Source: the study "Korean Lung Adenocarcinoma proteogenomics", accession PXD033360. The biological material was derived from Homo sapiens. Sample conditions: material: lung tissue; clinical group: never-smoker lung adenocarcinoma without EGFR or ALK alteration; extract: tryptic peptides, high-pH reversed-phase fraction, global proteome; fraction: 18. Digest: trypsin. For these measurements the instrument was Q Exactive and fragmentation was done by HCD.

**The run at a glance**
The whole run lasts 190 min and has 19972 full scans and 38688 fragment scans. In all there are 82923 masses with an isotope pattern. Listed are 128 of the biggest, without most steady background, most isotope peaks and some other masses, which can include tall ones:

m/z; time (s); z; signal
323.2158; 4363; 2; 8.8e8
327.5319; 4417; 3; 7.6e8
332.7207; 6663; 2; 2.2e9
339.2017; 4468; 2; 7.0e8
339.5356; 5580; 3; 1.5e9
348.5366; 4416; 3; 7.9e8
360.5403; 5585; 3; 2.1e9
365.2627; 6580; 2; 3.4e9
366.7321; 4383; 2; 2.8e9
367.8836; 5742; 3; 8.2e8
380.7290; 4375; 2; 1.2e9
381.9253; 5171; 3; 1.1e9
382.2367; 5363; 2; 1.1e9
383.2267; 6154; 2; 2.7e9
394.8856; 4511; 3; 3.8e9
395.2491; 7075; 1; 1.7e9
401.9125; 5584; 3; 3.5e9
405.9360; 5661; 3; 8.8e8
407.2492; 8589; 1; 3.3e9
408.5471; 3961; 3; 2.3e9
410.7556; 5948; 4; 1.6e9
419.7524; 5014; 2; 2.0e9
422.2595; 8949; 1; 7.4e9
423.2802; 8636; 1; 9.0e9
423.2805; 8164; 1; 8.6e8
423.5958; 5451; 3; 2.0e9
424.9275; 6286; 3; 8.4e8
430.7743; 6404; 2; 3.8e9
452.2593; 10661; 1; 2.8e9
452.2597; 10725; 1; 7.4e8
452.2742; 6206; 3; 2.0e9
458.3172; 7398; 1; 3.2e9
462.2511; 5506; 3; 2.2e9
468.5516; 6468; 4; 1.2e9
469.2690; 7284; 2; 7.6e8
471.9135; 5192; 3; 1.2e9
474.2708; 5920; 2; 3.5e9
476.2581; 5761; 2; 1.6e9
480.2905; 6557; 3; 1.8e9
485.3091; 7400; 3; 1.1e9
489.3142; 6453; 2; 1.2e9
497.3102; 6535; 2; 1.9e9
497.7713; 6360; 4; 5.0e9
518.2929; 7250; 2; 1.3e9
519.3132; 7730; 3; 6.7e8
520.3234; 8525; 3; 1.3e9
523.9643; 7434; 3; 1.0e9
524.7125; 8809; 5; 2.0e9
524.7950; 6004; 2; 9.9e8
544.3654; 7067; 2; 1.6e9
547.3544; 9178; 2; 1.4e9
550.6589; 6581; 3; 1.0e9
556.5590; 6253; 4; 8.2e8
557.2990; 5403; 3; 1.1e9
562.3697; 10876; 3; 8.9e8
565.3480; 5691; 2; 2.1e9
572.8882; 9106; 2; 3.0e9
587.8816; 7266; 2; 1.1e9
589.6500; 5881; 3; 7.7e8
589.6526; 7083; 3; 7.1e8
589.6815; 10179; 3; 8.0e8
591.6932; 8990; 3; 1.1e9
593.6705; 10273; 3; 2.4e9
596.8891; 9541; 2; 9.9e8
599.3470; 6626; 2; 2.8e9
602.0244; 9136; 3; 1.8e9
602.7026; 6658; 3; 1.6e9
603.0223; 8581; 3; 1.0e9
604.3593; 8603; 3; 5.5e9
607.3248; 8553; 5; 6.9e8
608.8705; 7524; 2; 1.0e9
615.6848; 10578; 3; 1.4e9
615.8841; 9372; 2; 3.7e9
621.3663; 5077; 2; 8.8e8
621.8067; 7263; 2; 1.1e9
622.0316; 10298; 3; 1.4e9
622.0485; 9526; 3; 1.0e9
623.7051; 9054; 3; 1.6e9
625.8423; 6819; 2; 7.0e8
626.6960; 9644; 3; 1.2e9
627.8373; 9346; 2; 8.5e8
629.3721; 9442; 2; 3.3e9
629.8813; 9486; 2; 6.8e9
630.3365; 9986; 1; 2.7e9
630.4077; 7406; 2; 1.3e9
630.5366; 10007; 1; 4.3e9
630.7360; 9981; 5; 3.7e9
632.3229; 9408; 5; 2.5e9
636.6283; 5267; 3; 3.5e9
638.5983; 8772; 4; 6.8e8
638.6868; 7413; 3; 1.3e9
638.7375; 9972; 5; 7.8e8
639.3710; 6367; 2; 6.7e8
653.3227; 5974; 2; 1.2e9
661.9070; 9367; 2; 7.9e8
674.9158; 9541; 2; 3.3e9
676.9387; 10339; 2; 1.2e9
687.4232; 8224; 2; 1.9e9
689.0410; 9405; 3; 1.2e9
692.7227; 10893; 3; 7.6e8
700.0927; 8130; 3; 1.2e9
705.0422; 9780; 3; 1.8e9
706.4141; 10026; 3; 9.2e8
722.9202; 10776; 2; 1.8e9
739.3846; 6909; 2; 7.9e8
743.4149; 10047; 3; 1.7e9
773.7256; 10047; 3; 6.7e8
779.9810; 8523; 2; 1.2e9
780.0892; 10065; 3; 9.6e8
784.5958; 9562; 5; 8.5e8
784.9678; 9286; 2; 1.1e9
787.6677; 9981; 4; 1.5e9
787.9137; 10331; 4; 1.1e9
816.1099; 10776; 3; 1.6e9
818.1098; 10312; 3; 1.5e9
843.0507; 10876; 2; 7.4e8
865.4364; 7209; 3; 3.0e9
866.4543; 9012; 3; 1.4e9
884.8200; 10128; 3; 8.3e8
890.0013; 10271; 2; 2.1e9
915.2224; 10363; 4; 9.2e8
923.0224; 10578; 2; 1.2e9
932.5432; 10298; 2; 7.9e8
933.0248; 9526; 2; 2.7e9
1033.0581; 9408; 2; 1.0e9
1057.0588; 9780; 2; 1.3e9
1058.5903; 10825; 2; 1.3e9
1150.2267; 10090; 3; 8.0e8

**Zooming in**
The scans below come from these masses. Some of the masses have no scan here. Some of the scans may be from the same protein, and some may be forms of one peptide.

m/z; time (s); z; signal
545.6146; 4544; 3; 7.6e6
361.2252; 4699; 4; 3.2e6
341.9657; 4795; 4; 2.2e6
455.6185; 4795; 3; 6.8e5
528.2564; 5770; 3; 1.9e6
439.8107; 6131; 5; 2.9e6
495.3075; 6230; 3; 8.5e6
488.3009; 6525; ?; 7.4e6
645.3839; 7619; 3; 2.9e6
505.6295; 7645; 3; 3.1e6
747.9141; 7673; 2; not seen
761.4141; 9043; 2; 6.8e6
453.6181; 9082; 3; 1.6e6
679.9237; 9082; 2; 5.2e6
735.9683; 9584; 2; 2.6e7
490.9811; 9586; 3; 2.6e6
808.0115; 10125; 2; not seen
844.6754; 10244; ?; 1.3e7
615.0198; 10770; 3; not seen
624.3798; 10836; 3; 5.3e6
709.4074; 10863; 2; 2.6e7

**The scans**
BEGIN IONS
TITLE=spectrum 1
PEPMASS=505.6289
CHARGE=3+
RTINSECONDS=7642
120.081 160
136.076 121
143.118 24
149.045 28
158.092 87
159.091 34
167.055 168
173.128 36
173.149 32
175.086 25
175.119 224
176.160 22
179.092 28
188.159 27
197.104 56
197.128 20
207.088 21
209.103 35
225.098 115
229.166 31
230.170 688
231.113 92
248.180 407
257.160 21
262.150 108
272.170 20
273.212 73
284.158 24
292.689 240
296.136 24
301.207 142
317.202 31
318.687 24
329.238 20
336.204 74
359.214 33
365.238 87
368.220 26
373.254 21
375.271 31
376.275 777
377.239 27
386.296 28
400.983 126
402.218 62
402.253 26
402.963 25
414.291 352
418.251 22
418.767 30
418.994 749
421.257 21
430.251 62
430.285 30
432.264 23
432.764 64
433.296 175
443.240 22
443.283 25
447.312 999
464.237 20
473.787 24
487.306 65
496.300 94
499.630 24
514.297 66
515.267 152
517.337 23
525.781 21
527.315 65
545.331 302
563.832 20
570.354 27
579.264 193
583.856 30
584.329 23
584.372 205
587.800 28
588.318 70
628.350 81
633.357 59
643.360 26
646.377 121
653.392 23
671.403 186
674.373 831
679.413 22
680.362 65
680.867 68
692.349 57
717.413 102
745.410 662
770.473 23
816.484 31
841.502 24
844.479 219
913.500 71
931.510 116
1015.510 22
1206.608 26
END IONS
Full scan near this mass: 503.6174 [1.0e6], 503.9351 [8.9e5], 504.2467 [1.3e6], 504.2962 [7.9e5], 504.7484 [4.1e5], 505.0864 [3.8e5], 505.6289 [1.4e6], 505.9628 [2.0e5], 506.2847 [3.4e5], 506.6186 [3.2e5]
Explained peaks: 197.104 (internal SH-CO), 207.088 (internal SH-H2O), 209.103 (internal HA), 225.098 (internal SH), 230.170 (intact tag), 273.212 (a1), 292.689 (y3^2), 296.136 (internal SHA), 301.207 (b1), 336.204 (y4^2), 376.275 (y1), 386.296 (a2), 414.291 (b2), 421.257 (y6^2), 430.285 (y2-NH3), 447.312 (y2), 499.630 (p-H2O^3), 517.337 (a3), 525.781 (b8-H2O^2), 527.315 (b3-H2O), 545.331 (b3), 584.372 (y3), 646.377 (a4), 653.392 (y4-H2O), 671.403 (y4), 674.373 (b4), 717.413 (a5), 745.410 (b5), 770.473 (y5), 816.484 (a6), 841.502 (y6), 844.479 (b6), 913.500 (b7-H2O), 931.510 (b7)
Call: (tmt)-ALMEAVSHAK(tmt) (confident)

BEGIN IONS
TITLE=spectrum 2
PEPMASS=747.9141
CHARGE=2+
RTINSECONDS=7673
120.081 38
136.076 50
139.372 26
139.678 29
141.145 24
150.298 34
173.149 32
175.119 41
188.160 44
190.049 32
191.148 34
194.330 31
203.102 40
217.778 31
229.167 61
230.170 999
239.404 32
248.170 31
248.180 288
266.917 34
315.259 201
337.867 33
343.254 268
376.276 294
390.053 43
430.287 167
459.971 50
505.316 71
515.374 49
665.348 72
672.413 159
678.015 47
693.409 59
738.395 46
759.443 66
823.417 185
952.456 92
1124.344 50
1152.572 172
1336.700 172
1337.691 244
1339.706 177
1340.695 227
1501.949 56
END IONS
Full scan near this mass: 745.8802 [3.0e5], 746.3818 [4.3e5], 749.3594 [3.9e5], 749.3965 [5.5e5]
Explained peaks: 230.170 (intact tag), 315.259 (a1), 343.254 (b1), 376.276 (y1), 430.287 (b2), 505.316 (y2), 515.374 (a3), 665.348 (y3), 672.413 (b4), 759.443 (b5), 823.417 (y5), 952.456 (y6), 1152.572 (y8)
Call: (tmt)-ISIESAC(cam)EK(tmt) (confident)

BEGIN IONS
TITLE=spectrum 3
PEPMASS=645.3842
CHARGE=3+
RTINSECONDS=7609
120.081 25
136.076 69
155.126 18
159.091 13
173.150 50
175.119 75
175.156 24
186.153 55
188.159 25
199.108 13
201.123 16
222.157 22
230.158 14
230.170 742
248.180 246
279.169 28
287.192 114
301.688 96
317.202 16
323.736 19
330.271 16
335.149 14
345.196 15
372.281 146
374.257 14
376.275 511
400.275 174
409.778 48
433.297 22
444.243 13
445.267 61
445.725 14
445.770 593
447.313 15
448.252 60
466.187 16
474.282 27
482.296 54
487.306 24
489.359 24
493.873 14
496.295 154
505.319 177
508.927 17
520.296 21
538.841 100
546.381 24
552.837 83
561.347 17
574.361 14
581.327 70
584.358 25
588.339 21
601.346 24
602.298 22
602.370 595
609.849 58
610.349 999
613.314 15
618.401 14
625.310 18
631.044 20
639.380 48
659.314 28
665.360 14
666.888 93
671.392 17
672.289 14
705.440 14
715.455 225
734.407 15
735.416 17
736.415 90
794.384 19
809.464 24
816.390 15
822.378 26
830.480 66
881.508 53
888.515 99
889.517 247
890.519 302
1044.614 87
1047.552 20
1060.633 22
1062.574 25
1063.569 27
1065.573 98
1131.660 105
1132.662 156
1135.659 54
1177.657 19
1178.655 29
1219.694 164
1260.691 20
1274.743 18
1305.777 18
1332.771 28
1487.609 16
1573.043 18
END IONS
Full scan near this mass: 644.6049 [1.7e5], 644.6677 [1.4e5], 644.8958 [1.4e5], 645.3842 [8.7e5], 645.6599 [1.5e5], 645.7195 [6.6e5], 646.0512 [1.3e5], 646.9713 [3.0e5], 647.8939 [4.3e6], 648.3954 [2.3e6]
Explained peaks: 230.170 (intact tag), 301.688 (y3^2), 317.202 (b1), 376.275 (y1), 445.770 (b4^2), 487.306 (y2-H2O), 496.295 (b5^2), 505.319 (y2), 552.837 (b6^2), 584.358 (y3-H2O), 601.346 (b7-H2O^2), 602.370 (y3), 610.349 (b7^2), 639.380 (p-H2O^3), 666.888 (b8^2), 715.455 (y4), 830.480 (y5), 1044.614 (y7), 1219.694 (b7), 1260.691 (y9), 1332.771 (b8)
Call: (tmt)-SK(tmt)TDTLDLPEK(tmt) (confident)

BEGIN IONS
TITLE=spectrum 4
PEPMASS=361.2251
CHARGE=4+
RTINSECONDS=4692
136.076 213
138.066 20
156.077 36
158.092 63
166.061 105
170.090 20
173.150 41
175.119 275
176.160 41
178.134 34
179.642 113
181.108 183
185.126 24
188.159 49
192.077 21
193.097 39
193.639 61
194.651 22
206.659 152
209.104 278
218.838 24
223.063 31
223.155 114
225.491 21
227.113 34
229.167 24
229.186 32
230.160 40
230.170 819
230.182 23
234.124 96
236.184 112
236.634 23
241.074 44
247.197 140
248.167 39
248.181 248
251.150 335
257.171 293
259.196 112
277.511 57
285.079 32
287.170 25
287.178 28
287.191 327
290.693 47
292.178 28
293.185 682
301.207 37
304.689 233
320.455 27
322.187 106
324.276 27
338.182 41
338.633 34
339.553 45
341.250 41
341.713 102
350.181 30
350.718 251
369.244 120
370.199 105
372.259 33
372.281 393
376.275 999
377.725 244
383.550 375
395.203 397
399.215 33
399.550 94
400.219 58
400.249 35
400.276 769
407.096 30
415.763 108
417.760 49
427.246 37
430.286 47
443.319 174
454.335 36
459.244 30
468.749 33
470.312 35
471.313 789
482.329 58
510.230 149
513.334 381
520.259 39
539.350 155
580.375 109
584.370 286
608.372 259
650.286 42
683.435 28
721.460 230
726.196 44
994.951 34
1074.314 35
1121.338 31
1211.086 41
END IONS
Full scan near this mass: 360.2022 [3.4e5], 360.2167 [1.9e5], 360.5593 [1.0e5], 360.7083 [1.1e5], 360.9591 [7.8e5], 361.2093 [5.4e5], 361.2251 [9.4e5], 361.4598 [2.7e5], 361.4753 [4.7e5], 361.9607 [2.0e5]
Explained peaks: 230.170 (intact tag), 257.171 (y2^2), 259.196 (a1), 287.191 (b1), 304.689 (b4^2), 322.187 (internal LAH), 372.281 (a2), 376.275 (y1), 400.276 (b2), 417.760 (y5^2), 443.319 (a3), 459.244 (internal AHLH), 471.313 (b3), 513.334 (y2), 580.375 (a4), 584.370 (y3), 608.372 (b4), 721.460 (b5)
Call: (tmt)-GLAHLHAHK(tmt) (confident)

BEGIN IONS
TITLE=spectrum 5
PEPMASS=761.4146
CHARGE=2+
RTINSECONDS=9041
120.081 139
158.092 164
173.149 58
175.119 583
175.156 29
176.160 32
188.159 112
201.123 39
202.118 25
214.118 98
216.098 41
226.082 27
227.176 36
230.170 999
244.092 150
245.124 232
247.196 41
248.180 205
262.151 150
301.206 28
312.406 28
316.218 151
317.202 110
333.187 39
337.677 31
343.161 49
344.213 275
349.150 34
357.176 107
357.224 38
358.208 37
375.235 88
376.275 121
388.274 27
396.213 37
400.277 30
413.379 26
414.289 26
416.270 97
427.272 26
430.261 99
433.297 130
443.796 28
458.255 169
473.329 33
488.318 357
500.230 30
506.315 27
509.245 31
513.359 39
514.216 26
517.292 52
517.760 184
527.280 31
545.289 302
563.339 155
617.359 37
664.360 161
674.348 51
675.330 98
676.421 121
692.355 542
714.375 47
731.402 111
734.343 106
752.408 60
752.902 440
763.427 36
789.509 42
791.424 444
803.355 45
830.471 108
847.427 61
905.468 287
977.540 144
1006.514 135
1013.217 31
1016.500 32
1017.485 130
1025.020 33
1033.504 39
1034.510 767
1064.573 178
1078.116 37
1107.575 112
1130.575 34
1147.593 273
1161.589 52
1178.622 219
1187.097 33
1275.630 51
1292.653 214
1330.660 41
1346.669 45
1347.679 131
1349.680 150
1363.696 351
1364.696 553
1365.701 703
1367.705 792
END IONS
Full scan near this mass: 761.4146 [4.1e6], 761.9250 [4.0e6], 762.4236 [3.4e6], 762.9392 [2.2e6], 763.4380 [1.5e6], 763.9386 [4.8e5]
Explained peaks: 120.081 (Imm-F), 158.092 (y1-NH3), 175.119 (y1), 201.123 (internal IS), 214.118 (internal VN), 216.098 (internal NE-CO), 226.082 (internal NE-H2O), 227.176 (internal II), 230.170 (intact tag), 244.092 (internal NE), 245.124 (y2-NH3), 262.151 (y2), 316.218 (a1), 343.161 (internal VNE), 344.213 (b1), 349.150 (internal NSF), 357.176 (internal NEI), 357.224 (y3-H2O), 358.208 (y3-NH3), 375.235 (y3), 430.261 (a2), 458.255 (b2), 488.318 (y4), 517.292 (a3), 527.280 (b3-H2O), 545.289 (b3), 617.359 (y5), 664.360 (a4), 674.348 (b4-H2O), 675.330 (b4-NH3), 692.355 (b4), 714.375 (y6-NH3), 731.402 (y6), 752.408 (p-H2O^2), 752.902 (p-NH3^2), 763.427 (a5), 791.424 (b5), 830.471 (y7), 905.468 (b6), 977.540 (y8), 1006.514 (a7), 1016.500 (b7-H2O), 1017.485 (b7-NH3), 1034.510 (b7), 1064.573 (y9), 1130.575 (b8-NH3), 1147.593 (b8), 1161.589 (y10-NH3), 1178.622 (y10)
Call: (tmt)-NNSFVNEIISR (confident)

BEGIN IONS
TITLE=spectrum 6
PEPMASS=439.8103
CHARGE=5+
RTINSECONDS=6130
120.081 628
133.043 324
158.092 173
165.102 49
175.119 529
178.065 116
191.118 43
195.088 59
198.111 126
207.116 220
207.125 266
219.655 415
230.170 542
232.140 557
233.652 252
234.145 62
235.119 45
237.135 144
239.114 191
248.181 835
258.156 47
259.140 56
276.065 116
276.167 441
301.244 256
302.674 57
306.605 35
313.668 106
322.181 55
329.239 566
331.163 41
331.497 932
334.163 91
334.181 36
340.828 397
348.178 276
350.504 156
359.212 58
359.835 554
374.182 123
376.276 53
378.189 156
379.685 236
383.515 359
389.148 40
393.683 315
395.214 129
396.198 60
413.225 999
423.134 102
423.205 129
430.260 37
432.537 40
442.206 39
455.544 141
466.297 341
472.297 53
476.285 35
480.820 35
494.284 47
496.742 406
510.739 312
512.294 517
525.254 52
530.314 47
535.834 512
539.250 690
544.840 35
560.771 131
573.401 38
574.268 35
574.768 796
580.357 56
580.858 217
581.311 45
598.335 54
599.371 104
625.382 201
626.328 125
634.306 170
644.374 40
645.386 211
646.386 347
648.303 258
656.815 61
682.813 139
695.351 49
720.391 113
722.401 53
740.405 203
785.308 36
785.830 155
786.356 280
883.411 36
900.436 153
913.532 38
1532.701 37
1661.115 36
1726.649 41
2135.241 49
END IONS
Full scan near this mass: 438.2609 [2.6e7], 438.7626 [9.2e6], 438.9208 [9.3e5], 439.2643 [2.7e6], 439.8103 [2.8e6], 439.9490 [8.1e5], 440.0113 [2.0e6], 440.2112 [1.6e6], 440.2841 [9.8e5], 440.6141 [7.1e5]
Explained peaks: 120.081 (Imm-F), 133.043 (Imm-C(cam)), 158.092 (y1-NH3), 175.119 (y1), 195.088 (internal HG), 198.111 (y3-H2O^2), 207.116 (y3^2), 207.125 (internal PH-CO), 230.170 (intact tag), 233.652 (b2^2), 235.119 (internal PH), 237.135 (internal VH), 239.114 (internal HT), 258.156 (y2-H2O), 259.140 (y2-NH3), 276.065 (internal C(cam)D), 276.167 (y2), 301.244 (a1), 313.668 (b3^2), 329.239 (b1), 340.828 (b6^3), 359.835 (b7^3), 383.515 (b8^3), 389.148 (internal C(cam)DL), 393.683 (b4^2), 395.214 (y3-H2O), 396.198 (y3-NH3), 413.225 (y3), 423.134 (internal FC(cam)D), 432.537 (b9^3), 442.206 (b5^2), 466.297 (b2), 494.284 (y4-H2O), 510.739 (b6^2), 512.294 (y4), 539.250 (b7^2), 574.768 (b8^2), 598.335 (a3), 625.382 (y5), 626.328 (b3), 648.303 (b9^2), 656.815 (y11^2), 722.401 (y6-H2O), 740.405 (y6), 785.830 (b11^2), 786.356 (b4), 883.411 (b5), 900.436 (y7)
Call: (tmt)-VHC(cam)C(cam)PHGAFC(cam)DLVHTR (confident)

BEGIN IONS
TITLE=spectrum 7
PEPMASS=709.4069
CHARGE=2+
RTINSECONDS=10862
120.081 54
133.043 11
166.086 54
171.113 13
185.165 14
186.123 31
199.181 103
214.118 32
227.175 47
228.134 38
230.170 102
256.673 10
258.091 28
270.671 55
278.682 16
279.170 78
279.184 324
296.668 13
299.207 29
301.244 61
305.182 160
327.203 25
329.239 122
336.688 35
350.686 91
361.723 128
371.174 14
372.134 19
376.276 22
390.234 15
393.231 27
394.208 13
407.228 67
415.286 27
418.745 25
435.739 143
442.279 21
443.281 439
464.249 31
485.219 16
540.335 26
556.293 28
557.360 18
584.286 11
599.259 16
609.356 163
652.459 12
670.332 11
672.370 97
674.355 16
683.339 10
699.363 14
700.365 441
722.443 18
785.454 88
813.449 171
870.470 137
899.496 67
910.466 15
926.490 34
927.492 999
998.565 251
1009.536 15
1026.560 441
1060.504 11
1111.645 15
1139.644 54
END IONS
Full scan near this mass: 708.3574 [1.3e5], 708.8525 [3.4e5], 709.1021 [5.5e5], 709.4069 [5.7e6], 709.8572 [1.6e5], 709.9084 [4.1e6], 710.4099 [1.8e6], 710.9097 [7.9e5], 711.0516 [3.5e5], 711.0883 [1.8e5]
Explained peaks: 120.081 (Imm-F), 133.043 (Imm-C(cam)), 166.086 (y1), 171.113 (internal IG), 199.181 (internal IL-CO), 214.118 (internal GGV), 227.175 (internal IL), 228.134 (internal IGG), 230.170 (intact tag), 258.091 (internal PC(cam)), 279.170 (y2), 301.244 (a1), 327.203 (internal IGGV), 329.239 (b1), 371.174 (internal PC(cam)I), 372.134 (internal NPC(cam)), 415.286 (a2), 443.281 (b2), 485.219 (internal NPC(cam)I), 540.335 (b3), 584.286 (internal PC(cam)IGGV), 672.370 (a4), 683.339 (b4-NH3), 700.365 (b4), 785.454 (a5), 813.449 (b5), 870.470 (b6), 899.496 (a7), 910.466 (b7-NH3), 927.492 (b7), 998.565 (a8), 1009.536 (b8-NH3), 1026.560 (b8), 1111.645 (a9), 1139.644 (b9)
Call: (tmt)-VNPC(cam)IGGVILF (confident)

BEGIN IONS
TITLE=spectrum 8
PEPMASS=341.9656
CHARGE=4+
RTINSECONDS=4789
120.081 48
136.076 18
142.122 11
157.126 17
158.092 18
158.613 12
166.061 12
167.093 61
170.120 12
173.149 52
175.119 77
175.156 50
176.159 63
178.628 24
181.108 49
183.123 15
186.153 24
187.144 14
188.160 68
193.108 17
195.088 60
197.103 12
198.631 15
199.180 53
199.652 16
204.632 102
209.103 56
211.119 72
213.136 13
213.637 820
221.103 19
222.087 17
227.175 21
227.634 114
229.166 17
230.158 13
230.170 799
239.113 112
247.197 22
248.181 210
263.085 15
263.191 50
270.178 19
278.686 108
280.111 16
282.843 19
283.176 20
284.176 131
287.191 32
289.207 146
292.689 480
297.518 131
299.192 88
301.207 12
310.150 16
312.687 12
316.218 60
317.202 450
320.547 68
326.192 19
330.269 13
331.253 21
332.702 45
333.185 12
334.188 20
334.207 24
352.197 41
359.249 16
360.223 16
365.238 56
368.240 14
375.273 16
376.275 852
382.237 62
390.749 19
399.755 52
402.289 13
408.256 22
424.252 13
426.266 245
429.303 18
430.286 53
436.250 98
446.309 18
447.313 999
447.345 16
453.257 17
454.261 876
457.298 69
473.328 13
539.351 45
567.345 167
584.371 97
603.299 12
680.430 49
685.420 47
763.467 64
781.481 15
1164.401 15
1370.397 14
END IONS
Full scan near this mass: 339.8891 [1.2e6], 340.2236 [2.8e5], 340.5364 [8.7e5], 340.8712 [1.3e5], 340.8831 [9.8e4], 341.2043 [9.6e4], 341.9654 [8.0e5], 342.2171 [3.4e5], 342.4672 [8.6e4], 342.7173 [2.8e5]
Explained peaks: 181.108 (internal HA-CO), 199.180 (internal IL-CO), 209.103 (internal HA), 211.119 (internal TH-CO), 221.103 (internal TH-H2O), 227.175 (internal IL), 227.634 (b2^2), 230.170 (intact tag), 239.113 (internal TH), 284.176 (b3^2), 289.207 (a1), 292.689 (y3^2), 310.150 (internal THA), 317.202 (b1), 334.188 (internal LTH-H2O), 334.207 (y4-H2O^2), 352.197 (internal LTH), 359.249 (y1-NH3), 376.275 (y1), 382.237 (b5-H2O^2), 390.749 (y5-H2O^2), 399.755 (y5^2), 426.266 (a2), 429.303 (y2-H2O), 430.286 (y2-NH3), 436.250 (b2-H2O), 447.313 (y2), 454.261 (b2), 539.351 (a3), 567.345 (b3), 584.371 (y3), 680.430 (b4), 685.420 (y4), 763.467 (b5-H2O), 781.481 (b5)
Call: (tmt)-SHILTHAK(tmt) (confident)

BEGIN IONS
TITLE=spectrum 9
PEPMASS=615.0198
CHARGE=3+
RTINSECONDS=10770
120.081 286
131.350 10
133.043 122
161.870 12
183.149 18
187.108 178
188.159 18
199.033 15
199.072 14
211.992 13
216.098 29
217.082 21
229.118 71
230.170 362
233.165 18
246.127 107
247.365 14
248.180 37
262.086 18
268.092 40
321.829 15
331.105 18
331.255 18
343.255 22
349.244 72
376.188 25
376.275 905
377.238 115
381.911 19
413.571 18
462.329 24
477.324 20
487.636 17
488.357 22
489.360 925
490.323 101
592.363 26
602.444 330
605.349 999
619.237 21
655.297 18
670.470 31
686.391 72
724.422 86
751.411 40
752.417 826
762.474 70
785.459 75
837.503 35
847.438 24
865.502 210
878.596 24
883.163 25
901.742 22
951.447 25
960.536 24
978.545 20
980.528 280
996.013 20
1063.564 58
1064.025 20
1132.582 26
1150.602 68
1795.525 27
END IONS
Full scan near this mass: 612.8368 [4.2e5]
Explained peaks: 120.081 (Imm-F), 133.043 (Imm-C(cam)), 199.072 (internal DT-H2O), 217.082 (internal DT), 229.118 (internal ID), 230.170 (intact tag), 262.086 (internal TC(cam)), 349.244 (a1), 376.188 (internal IDF), 376.275 (y1), 377.238 (b1), 413.571 (y8^3), 462.329 (a2), 489.360 (y2), 490.323 (b2), 602.444 (y3), 605.349 (b3), 724.422 (a4), 752.417 (b4), 762.474 (y4), 837.503 (a5), 865.502 (b5), 960.536 (y6-H2O), 978.545 (y6), 980.528 (b6), 1063.564 (b7-H2O)
Call: (tmt)-FIDFIDTC(cam)LIK(tmt) (confident)

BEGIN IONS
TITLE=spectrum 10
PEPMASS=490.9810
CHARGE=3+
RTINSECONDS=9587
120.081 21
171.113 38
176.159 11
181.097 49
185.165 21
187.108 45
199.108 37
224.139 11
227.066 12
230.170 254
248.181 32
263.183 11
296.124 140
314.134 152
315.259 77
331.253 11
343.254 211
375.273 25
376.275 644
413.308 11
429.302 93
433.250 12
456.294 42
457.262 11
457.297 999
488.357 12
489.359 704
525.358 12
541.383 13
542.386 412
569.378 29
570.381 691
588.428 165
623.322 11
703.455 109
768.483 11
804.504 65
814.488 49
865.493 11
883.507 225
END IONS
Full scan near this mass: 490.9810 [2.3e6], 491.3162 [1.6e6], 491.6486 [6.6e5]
Explained peaks: 171.113 (internal PT-CO), 181.097 (internal PT-H2O), 199.108 (internal PT), 230.170 (intact tag), 296.124 (internal PTD-H2O), 314.134 (internal PTD), 315.259 (a1), 343.254 (b1), 376.275 (y1), 429.302 (a2), 457.297 (b2), 489.359 (y2), 542.386 (a3), 570.381 (b3), 588.428 (y3), 703.455 (y4), 768.483 (b5), 804.504 (y5), 865.493 (b6-H2O), 883.507 (b6)
Call: (tmt)-LNIPTDVLK(tmt) (confident)

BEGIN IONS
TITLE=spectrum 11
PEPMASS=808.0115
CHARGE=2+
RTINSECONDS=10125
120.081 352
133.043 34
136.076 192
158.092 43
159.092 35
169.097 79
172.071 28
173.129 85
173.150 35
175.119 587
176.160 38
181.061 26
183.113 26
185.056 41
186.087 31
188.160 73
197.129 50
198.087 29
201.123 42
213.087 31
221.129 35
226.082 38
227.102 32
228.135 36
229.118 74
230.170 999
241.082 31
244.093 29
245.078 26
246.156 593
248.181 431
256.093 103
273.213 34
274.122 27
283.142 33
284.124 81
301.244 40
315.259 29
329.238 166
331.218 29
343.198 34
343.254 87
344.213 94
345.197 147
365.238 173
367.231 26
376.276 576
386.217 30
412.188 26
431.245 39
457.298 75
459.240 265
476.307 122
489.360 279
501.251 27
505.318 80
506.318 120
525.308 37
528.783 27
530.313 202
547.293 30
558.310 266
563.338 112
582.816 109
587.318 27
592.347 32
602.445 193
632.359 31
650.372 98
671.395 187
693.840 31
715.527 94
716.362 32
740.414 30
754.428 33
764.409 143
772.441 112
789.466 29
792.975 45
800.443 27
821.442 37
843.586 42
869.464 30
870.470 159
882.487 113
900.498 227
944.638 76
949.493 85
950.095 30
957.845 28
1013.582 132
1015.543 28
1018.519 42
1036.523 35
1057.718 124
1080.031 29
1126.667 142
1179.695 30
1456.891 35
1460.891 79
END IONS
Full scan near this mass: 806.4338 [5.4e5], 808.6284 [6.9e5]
Explained peaks: 230.170 (intact tag), 343.198 (internal LTQ), 345.197 (b1), 376.276 (y1), 431.245 (a2), 459.240 (b2), 489.360 (y2), 530.313 (a3), 558.310 (b3), 602.445 (y3), 671.395 (b4), 715.527 (y4), 754.428 (b5-H2O), 772.441 (b5), 843.586 (y5), 882.487 (b6-H2O), 900.498 (b6), 944.638 (y6), 1013.582 (b7), 1057.718 (y7), 1126.667 (b8)
Call: (tmt)-DNVLTQIILK(tmt) (confident)

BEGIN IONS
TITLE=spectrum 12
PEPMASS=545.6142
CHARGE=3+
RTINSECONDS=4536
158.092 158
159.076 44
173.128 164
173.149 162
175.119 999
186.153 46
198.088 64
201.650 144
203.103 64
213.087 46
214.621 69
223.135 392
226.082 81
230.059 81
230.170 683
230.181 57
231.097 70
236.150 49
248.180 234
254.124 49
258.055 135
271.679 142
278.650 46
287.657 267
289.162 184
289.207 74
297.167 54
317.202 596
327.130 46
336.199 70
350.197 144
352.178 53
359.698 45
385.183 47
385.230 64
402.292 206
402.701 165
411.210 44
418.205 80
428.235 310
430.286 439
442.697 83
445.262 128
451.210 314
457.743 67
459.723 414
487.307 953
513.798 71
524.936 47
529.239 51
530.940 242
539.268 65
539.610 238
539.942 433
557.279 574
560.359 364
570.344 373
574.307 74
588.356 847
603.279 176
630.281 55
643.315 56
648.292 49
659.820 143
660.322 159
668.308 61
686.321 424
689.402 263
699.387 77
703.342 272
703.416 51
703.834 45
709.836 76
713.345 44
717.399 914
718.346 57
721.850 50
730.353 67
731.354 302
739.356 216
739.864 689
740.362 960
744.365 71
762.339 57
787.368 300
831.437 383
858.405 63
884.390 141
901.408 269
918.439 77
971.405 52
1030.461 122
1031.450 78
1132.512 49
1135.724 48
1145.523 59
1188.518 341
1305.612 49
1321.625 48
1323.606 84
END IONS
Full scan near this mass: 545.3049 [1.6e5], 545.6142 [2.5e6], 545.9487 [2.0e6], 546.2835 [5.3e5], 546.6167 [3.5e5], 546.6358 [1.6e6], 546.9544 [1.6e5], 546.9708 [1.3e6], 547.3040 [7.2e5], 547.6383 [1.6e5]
Explained peaks: 158.092 (y1-NH3), 159.076 (internal GT), 175.119 (y1), 203.103 (internal TE-CO), 213.087 (internal TE-H2O), 214.621 (y3-NH3^2), 223.135 (y3^2), 230.170 (intact tag), 231.097 (internal TE), 278.650 (y4-H2O^2), 287.657 (y4^2), 289.207 (a1), 317.202 (b1), 352.178 (y5^2), 402.292 (a2), 402.701 (y6^2), 428.235 (y3-NH3), 430.286 (b2), 445.262 (y3), 451.210 (y7-NH3^2), 459.723 (y7^2), 487.307 (b3), 529.239 (internal EENR), 539.610 (p-H2O^3), 539.942 (p-NH3^3), 557.279 (y4-NH3), 560.359 (a4), 570.344 (b4-H2O), 574.307 (y4), 588.356 (b4), 603.279 (y10^2), 659.820 (y11^2), 660.322 (y11^2+i), 686.321 (y5-NH3), 689.402 (a5), 699.387 (b5-H2O), 703.342 (y5), 717.399 (b5), 721.850 (b11-H2O^2), 787.368 (y6-NH3), 831.437 (b6), 901.408 (y7-NH3), 918.439 (y7), 1030.461 (y8-NH3), 1188.518 (y10-NH3)
Call: (tmt)-SIGTENTEENRR (confident)

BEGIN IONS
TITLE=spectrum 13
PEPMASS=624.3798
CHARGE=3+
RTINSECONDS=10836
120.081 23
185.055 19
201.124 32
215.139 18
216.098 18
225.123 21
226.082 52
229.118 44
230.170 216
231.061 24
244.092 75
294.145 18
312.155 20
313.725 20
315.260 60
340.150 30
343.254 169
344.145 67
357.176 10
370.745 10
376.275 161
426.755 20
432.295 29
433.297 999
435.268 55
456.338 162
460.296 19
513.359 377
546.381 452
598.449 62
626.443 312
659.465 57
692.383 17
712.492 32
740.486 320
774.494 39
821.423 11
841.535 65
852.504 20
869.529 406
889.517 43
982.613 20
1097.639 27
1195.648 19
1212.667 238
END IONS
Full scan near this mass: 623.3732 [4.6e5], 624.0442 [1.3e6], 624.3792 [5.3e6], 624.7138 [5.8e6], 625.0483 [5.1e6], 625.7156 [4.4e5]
Explained peaks: 201.124 (internal LD-CO), 216.098 (internal NE-CO), 226.082 (internal NE-H2O), 229.118 (internal LD), 230.170 (intact tag), 231.061 (internal DD), 244.092 (internal NE), 315.260 (a1), 343.254 (b1), 344.145 (internal LDD), 357.176 (internal LNE), 376.275 (y1), 433.297 (y2), 456.338 (b2), 513.359 (b3), 546.381 (y3), 598.449 (a4), 626.443 (b4), 659.465 (y4), 712.492 (a5), 740.486 (b5), 774.494 (y5), 841.535 (a6), 852.504 (b6-NH3), 869.529 (b6), 889.517 (y6), 982.613 (b7), 1097.639 (b8), 1195.648 (b9-NH3), 1212.667 (b9)
Call: (tmt)-LLGLNELDDLLGK(tmt) (confident)

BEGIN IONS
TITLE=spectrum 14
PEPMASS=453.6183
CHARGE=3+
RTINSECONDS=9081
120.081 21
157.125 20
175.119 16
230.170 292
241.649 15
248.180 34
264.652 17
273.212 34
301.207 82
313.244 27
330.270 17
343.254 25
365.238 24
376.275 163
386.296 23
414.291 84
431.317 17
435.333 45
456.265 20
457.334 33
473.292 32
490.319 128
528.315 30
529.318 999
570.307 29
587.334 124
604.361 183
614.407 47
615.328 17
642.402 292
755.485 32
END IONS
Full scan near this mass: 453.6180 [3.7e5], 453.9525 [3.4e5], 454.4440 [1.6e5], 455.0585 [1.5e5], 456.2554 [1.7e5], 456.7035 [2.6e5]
Explained peaks: 230.170 (intact tag), 273.212 (a1), 301.207 (b1), 376.275 (y1), 386.296 (a2), 414.291 (b2), 473.292 (y2-NH3), 490.319 (y2), 529.318 (b3), 587.334 (y3-NH3), 604.361 (y3), 614.407 (a4), 642.402 (b4), 755.485 (b5)
Call: (tmt)-ALDLLNNK(tmt) (confident)

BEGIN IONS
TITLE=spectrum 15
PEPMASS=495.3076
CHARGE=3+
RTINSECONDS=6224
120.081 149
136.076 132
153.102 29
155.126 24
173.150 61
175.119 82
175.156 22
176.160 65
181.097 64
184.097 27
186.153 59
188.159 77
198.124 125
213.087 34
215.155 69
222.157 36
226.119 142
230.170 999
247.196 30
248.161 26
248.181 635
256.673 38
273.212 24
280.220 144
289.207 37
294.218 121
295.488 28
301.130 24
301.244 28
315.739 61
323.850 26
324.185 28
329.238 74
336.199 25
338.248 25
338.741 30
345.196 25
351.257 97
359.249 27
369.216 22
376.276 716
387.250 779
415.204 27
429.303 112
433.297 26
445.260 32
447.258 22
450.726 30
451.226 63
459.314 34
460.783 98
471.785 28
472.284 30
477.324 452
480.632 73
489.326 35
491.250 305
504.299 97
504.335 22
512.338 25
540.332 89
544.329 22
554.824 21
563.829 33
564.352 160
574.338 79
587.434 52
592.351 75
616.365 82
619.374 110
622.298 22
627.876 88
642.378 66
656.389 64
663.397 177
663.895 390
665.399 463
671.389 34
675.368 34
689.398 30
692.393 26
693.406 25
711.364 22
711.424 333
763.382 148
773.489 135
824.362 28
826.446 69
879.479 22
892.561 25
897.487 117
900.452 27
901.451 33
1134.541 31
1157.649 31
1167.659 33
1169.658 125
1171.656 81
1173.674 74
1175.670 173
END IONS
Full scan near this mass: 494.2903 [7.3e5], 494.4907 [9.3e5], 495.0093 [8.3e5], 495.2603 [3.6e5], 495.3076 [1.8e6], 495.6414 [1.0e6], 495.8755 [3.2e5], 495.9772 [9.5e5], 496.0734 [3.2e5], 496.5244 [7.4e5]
Explained peaks: 120.081 (Imm-F), 230.170 (intact tag), 294.218 (b1^2), 359.249 (y1-NH3), 376.276 (y1), 387.250 (b3^2), 459.314 (y2-H2O), 460.783 (b4^2), 477.324 (y2), 504.299 (b5^2), 554.824 (b6^2), 564.352 (y3), 587.434 (b1), 711.424 (y4), 773.489 (b3), 826.446 (y5), 879.479 (y6-H2O), 897.487 (y6)
Call: (tmt)-K(tmt)ADFSTK(tmt) (confident)

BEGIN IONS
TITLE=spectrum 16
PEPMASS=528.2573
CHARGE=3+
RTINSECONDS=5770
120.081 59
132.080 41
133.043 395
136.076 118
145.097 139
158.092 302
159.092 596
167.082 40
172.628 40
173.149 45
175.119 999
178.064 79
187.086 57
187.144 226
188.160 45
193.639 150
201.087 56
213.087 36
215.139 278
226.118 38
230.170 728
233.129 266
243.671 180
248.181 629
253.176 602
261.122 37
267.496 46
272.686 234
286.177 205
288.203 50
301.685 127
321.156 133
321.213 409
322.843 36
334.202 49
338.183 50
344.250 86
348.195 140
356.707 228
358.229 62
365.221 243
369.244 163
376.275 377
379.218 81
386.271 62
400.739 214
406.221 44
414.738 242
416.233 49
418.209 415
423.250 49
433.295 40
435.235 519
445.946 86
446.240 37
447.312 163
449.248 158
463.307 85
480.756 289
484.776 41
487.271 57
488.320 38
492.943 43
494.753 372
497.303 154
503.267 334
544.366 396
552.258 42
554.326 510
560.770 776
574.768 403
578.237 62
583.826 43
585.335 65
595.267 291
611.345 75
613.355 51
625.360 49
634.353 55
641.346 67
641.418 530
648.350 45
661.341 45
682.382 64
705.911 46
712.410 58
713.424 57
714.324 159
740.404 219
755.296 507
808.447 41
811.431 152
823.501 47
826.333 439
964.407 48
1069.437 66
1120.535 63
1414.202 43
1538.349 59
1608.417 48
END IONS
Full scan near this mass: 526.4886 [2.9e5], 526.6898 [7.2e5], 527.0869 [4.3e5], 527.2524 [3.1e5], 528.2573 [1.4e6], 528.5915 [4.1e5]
Explained peaks: 133.043 (Imm-C(cam)), 136.076 (Imm-Y), 158.092 (y1-NH3), 159.092 (Imm-W), 175.119 (y1), 193.639 (b1^2), 230.170 (intact tag), 286.177 (b3^2), 321.156 (y2-NH3), 338.183 (y2), 379.218 (b4^2), 386.271 (b1), 406.221 (b5-NH3^2), 414.738 (b5^2), 418.209 (y3-NH3), 435.235 (y3), 494.753 (b6^2), 497.303 (b2-NH3), 554.326 (b3-NH3), 574.768 (b7^2), 578.237 (y4-NH3), 595.267 (y4), 740.404 (b4-NH3), 755.296 (y5), 826.333 (y6), 1069.437 (y8)
Call: (tmt)-RQGWAC(cam)C(cam)PYR (confident)

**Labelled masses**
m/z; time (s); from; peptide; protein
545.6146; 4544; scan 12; (tmt)-SIGTENTEENRR; ALDOA
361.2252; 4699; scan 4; (tmt)-GLAHLHAHK(tmt); MINK1
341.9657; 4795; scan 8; (tmt)-SHILTHAK(tmt); YY1
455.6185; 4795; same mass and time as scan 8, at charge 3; (tmt)-SHILTHAK(tmt); YY1
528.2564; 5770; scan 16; (tmt)-RQGWAC(cam)C(cam)PYR; GRN
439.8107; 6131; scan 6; (tmt)-VHC(cam)C(cam)PHGAFC(cam)DLVHTR; GRN
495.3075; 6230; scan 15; (tmt)-K(tmt)ADFSTK(tmt); MSH2
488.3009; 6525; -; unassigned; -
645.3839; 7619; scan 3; (tmt)-SK(tmt)TDTLDLPEK(tmt); ERAP2
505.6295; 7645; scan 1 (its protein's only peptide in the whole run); (tmt)-ALMEAVSHAK(tmt); ARFGEF2 (rests on one peptide)
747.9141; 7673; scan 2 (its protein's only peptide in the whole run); (tmt)-ISIESAC(cam)EK(tmt); MED17 (rests on one peptide)
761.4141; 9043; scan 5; (tmt)-NNSFVNEIISR; MSH2
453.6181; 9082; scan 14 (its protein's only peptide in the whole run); (tmt)-ALDLLNNK(tmt); HEATR1 (rests on one peptide)
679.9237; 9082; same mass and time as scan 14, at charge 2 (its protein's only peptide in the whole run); (tmt)-ALDLLNNK(tmt); HEATR1 (rests on one peptide)
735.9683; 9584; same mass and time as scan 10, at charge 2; (tmt)-LNIPTDVLK(tmt); ERAP2
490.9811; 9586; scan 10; (tmt)-LNIPTDVLK(tmt); ERAP2
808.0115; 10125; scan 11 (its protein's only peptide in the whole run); (tmt)-DNVLTQIILK(tmt); AFMID (rests on one peptide)
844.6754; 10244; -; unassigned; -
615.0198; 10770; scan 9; (tmt)-FIDFIDTC(cam)LIK(tmt); MINK1
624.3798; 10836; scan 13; (tmt)-LLGLNELDDLLGK(tmt); PKP4
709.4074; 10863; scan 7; (tmt)-VNPC(cam)IGGVILF; ALDOA

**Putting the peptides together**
- Scans 3 and 10: 2 peptides of Endoplasmic reticulum aminopeptidase 2 (ERAP2, Q6P179). These scans cover residues 607-617 and 784-792 of its 960 residues.
- Scans 4 and 9: 2 peptides of Misshapen-like kinase 1 (MINK1, Q8N4C8). These scans cover residues 140-148 and 262-272 of its 1332 residues.
- Scans 5 and 15: 2 peptides of DNA mismatch repair protein Msh2 (MSH2, P43246). These scans cover residues 229-235 and 919-929 of its 934 residues.
- Scans 6 and 16: 2 peptides of Progranulin (GRN, P28799). These scans cover residues 162-177 and 538-547 of its 593 residues.
- Scans 7 and 12: 2 peptides of Fructose-bisphosphate aldolase A (ALDOA, P04075). These scans cover residues 46-57 and 70-80 of its 364 residues.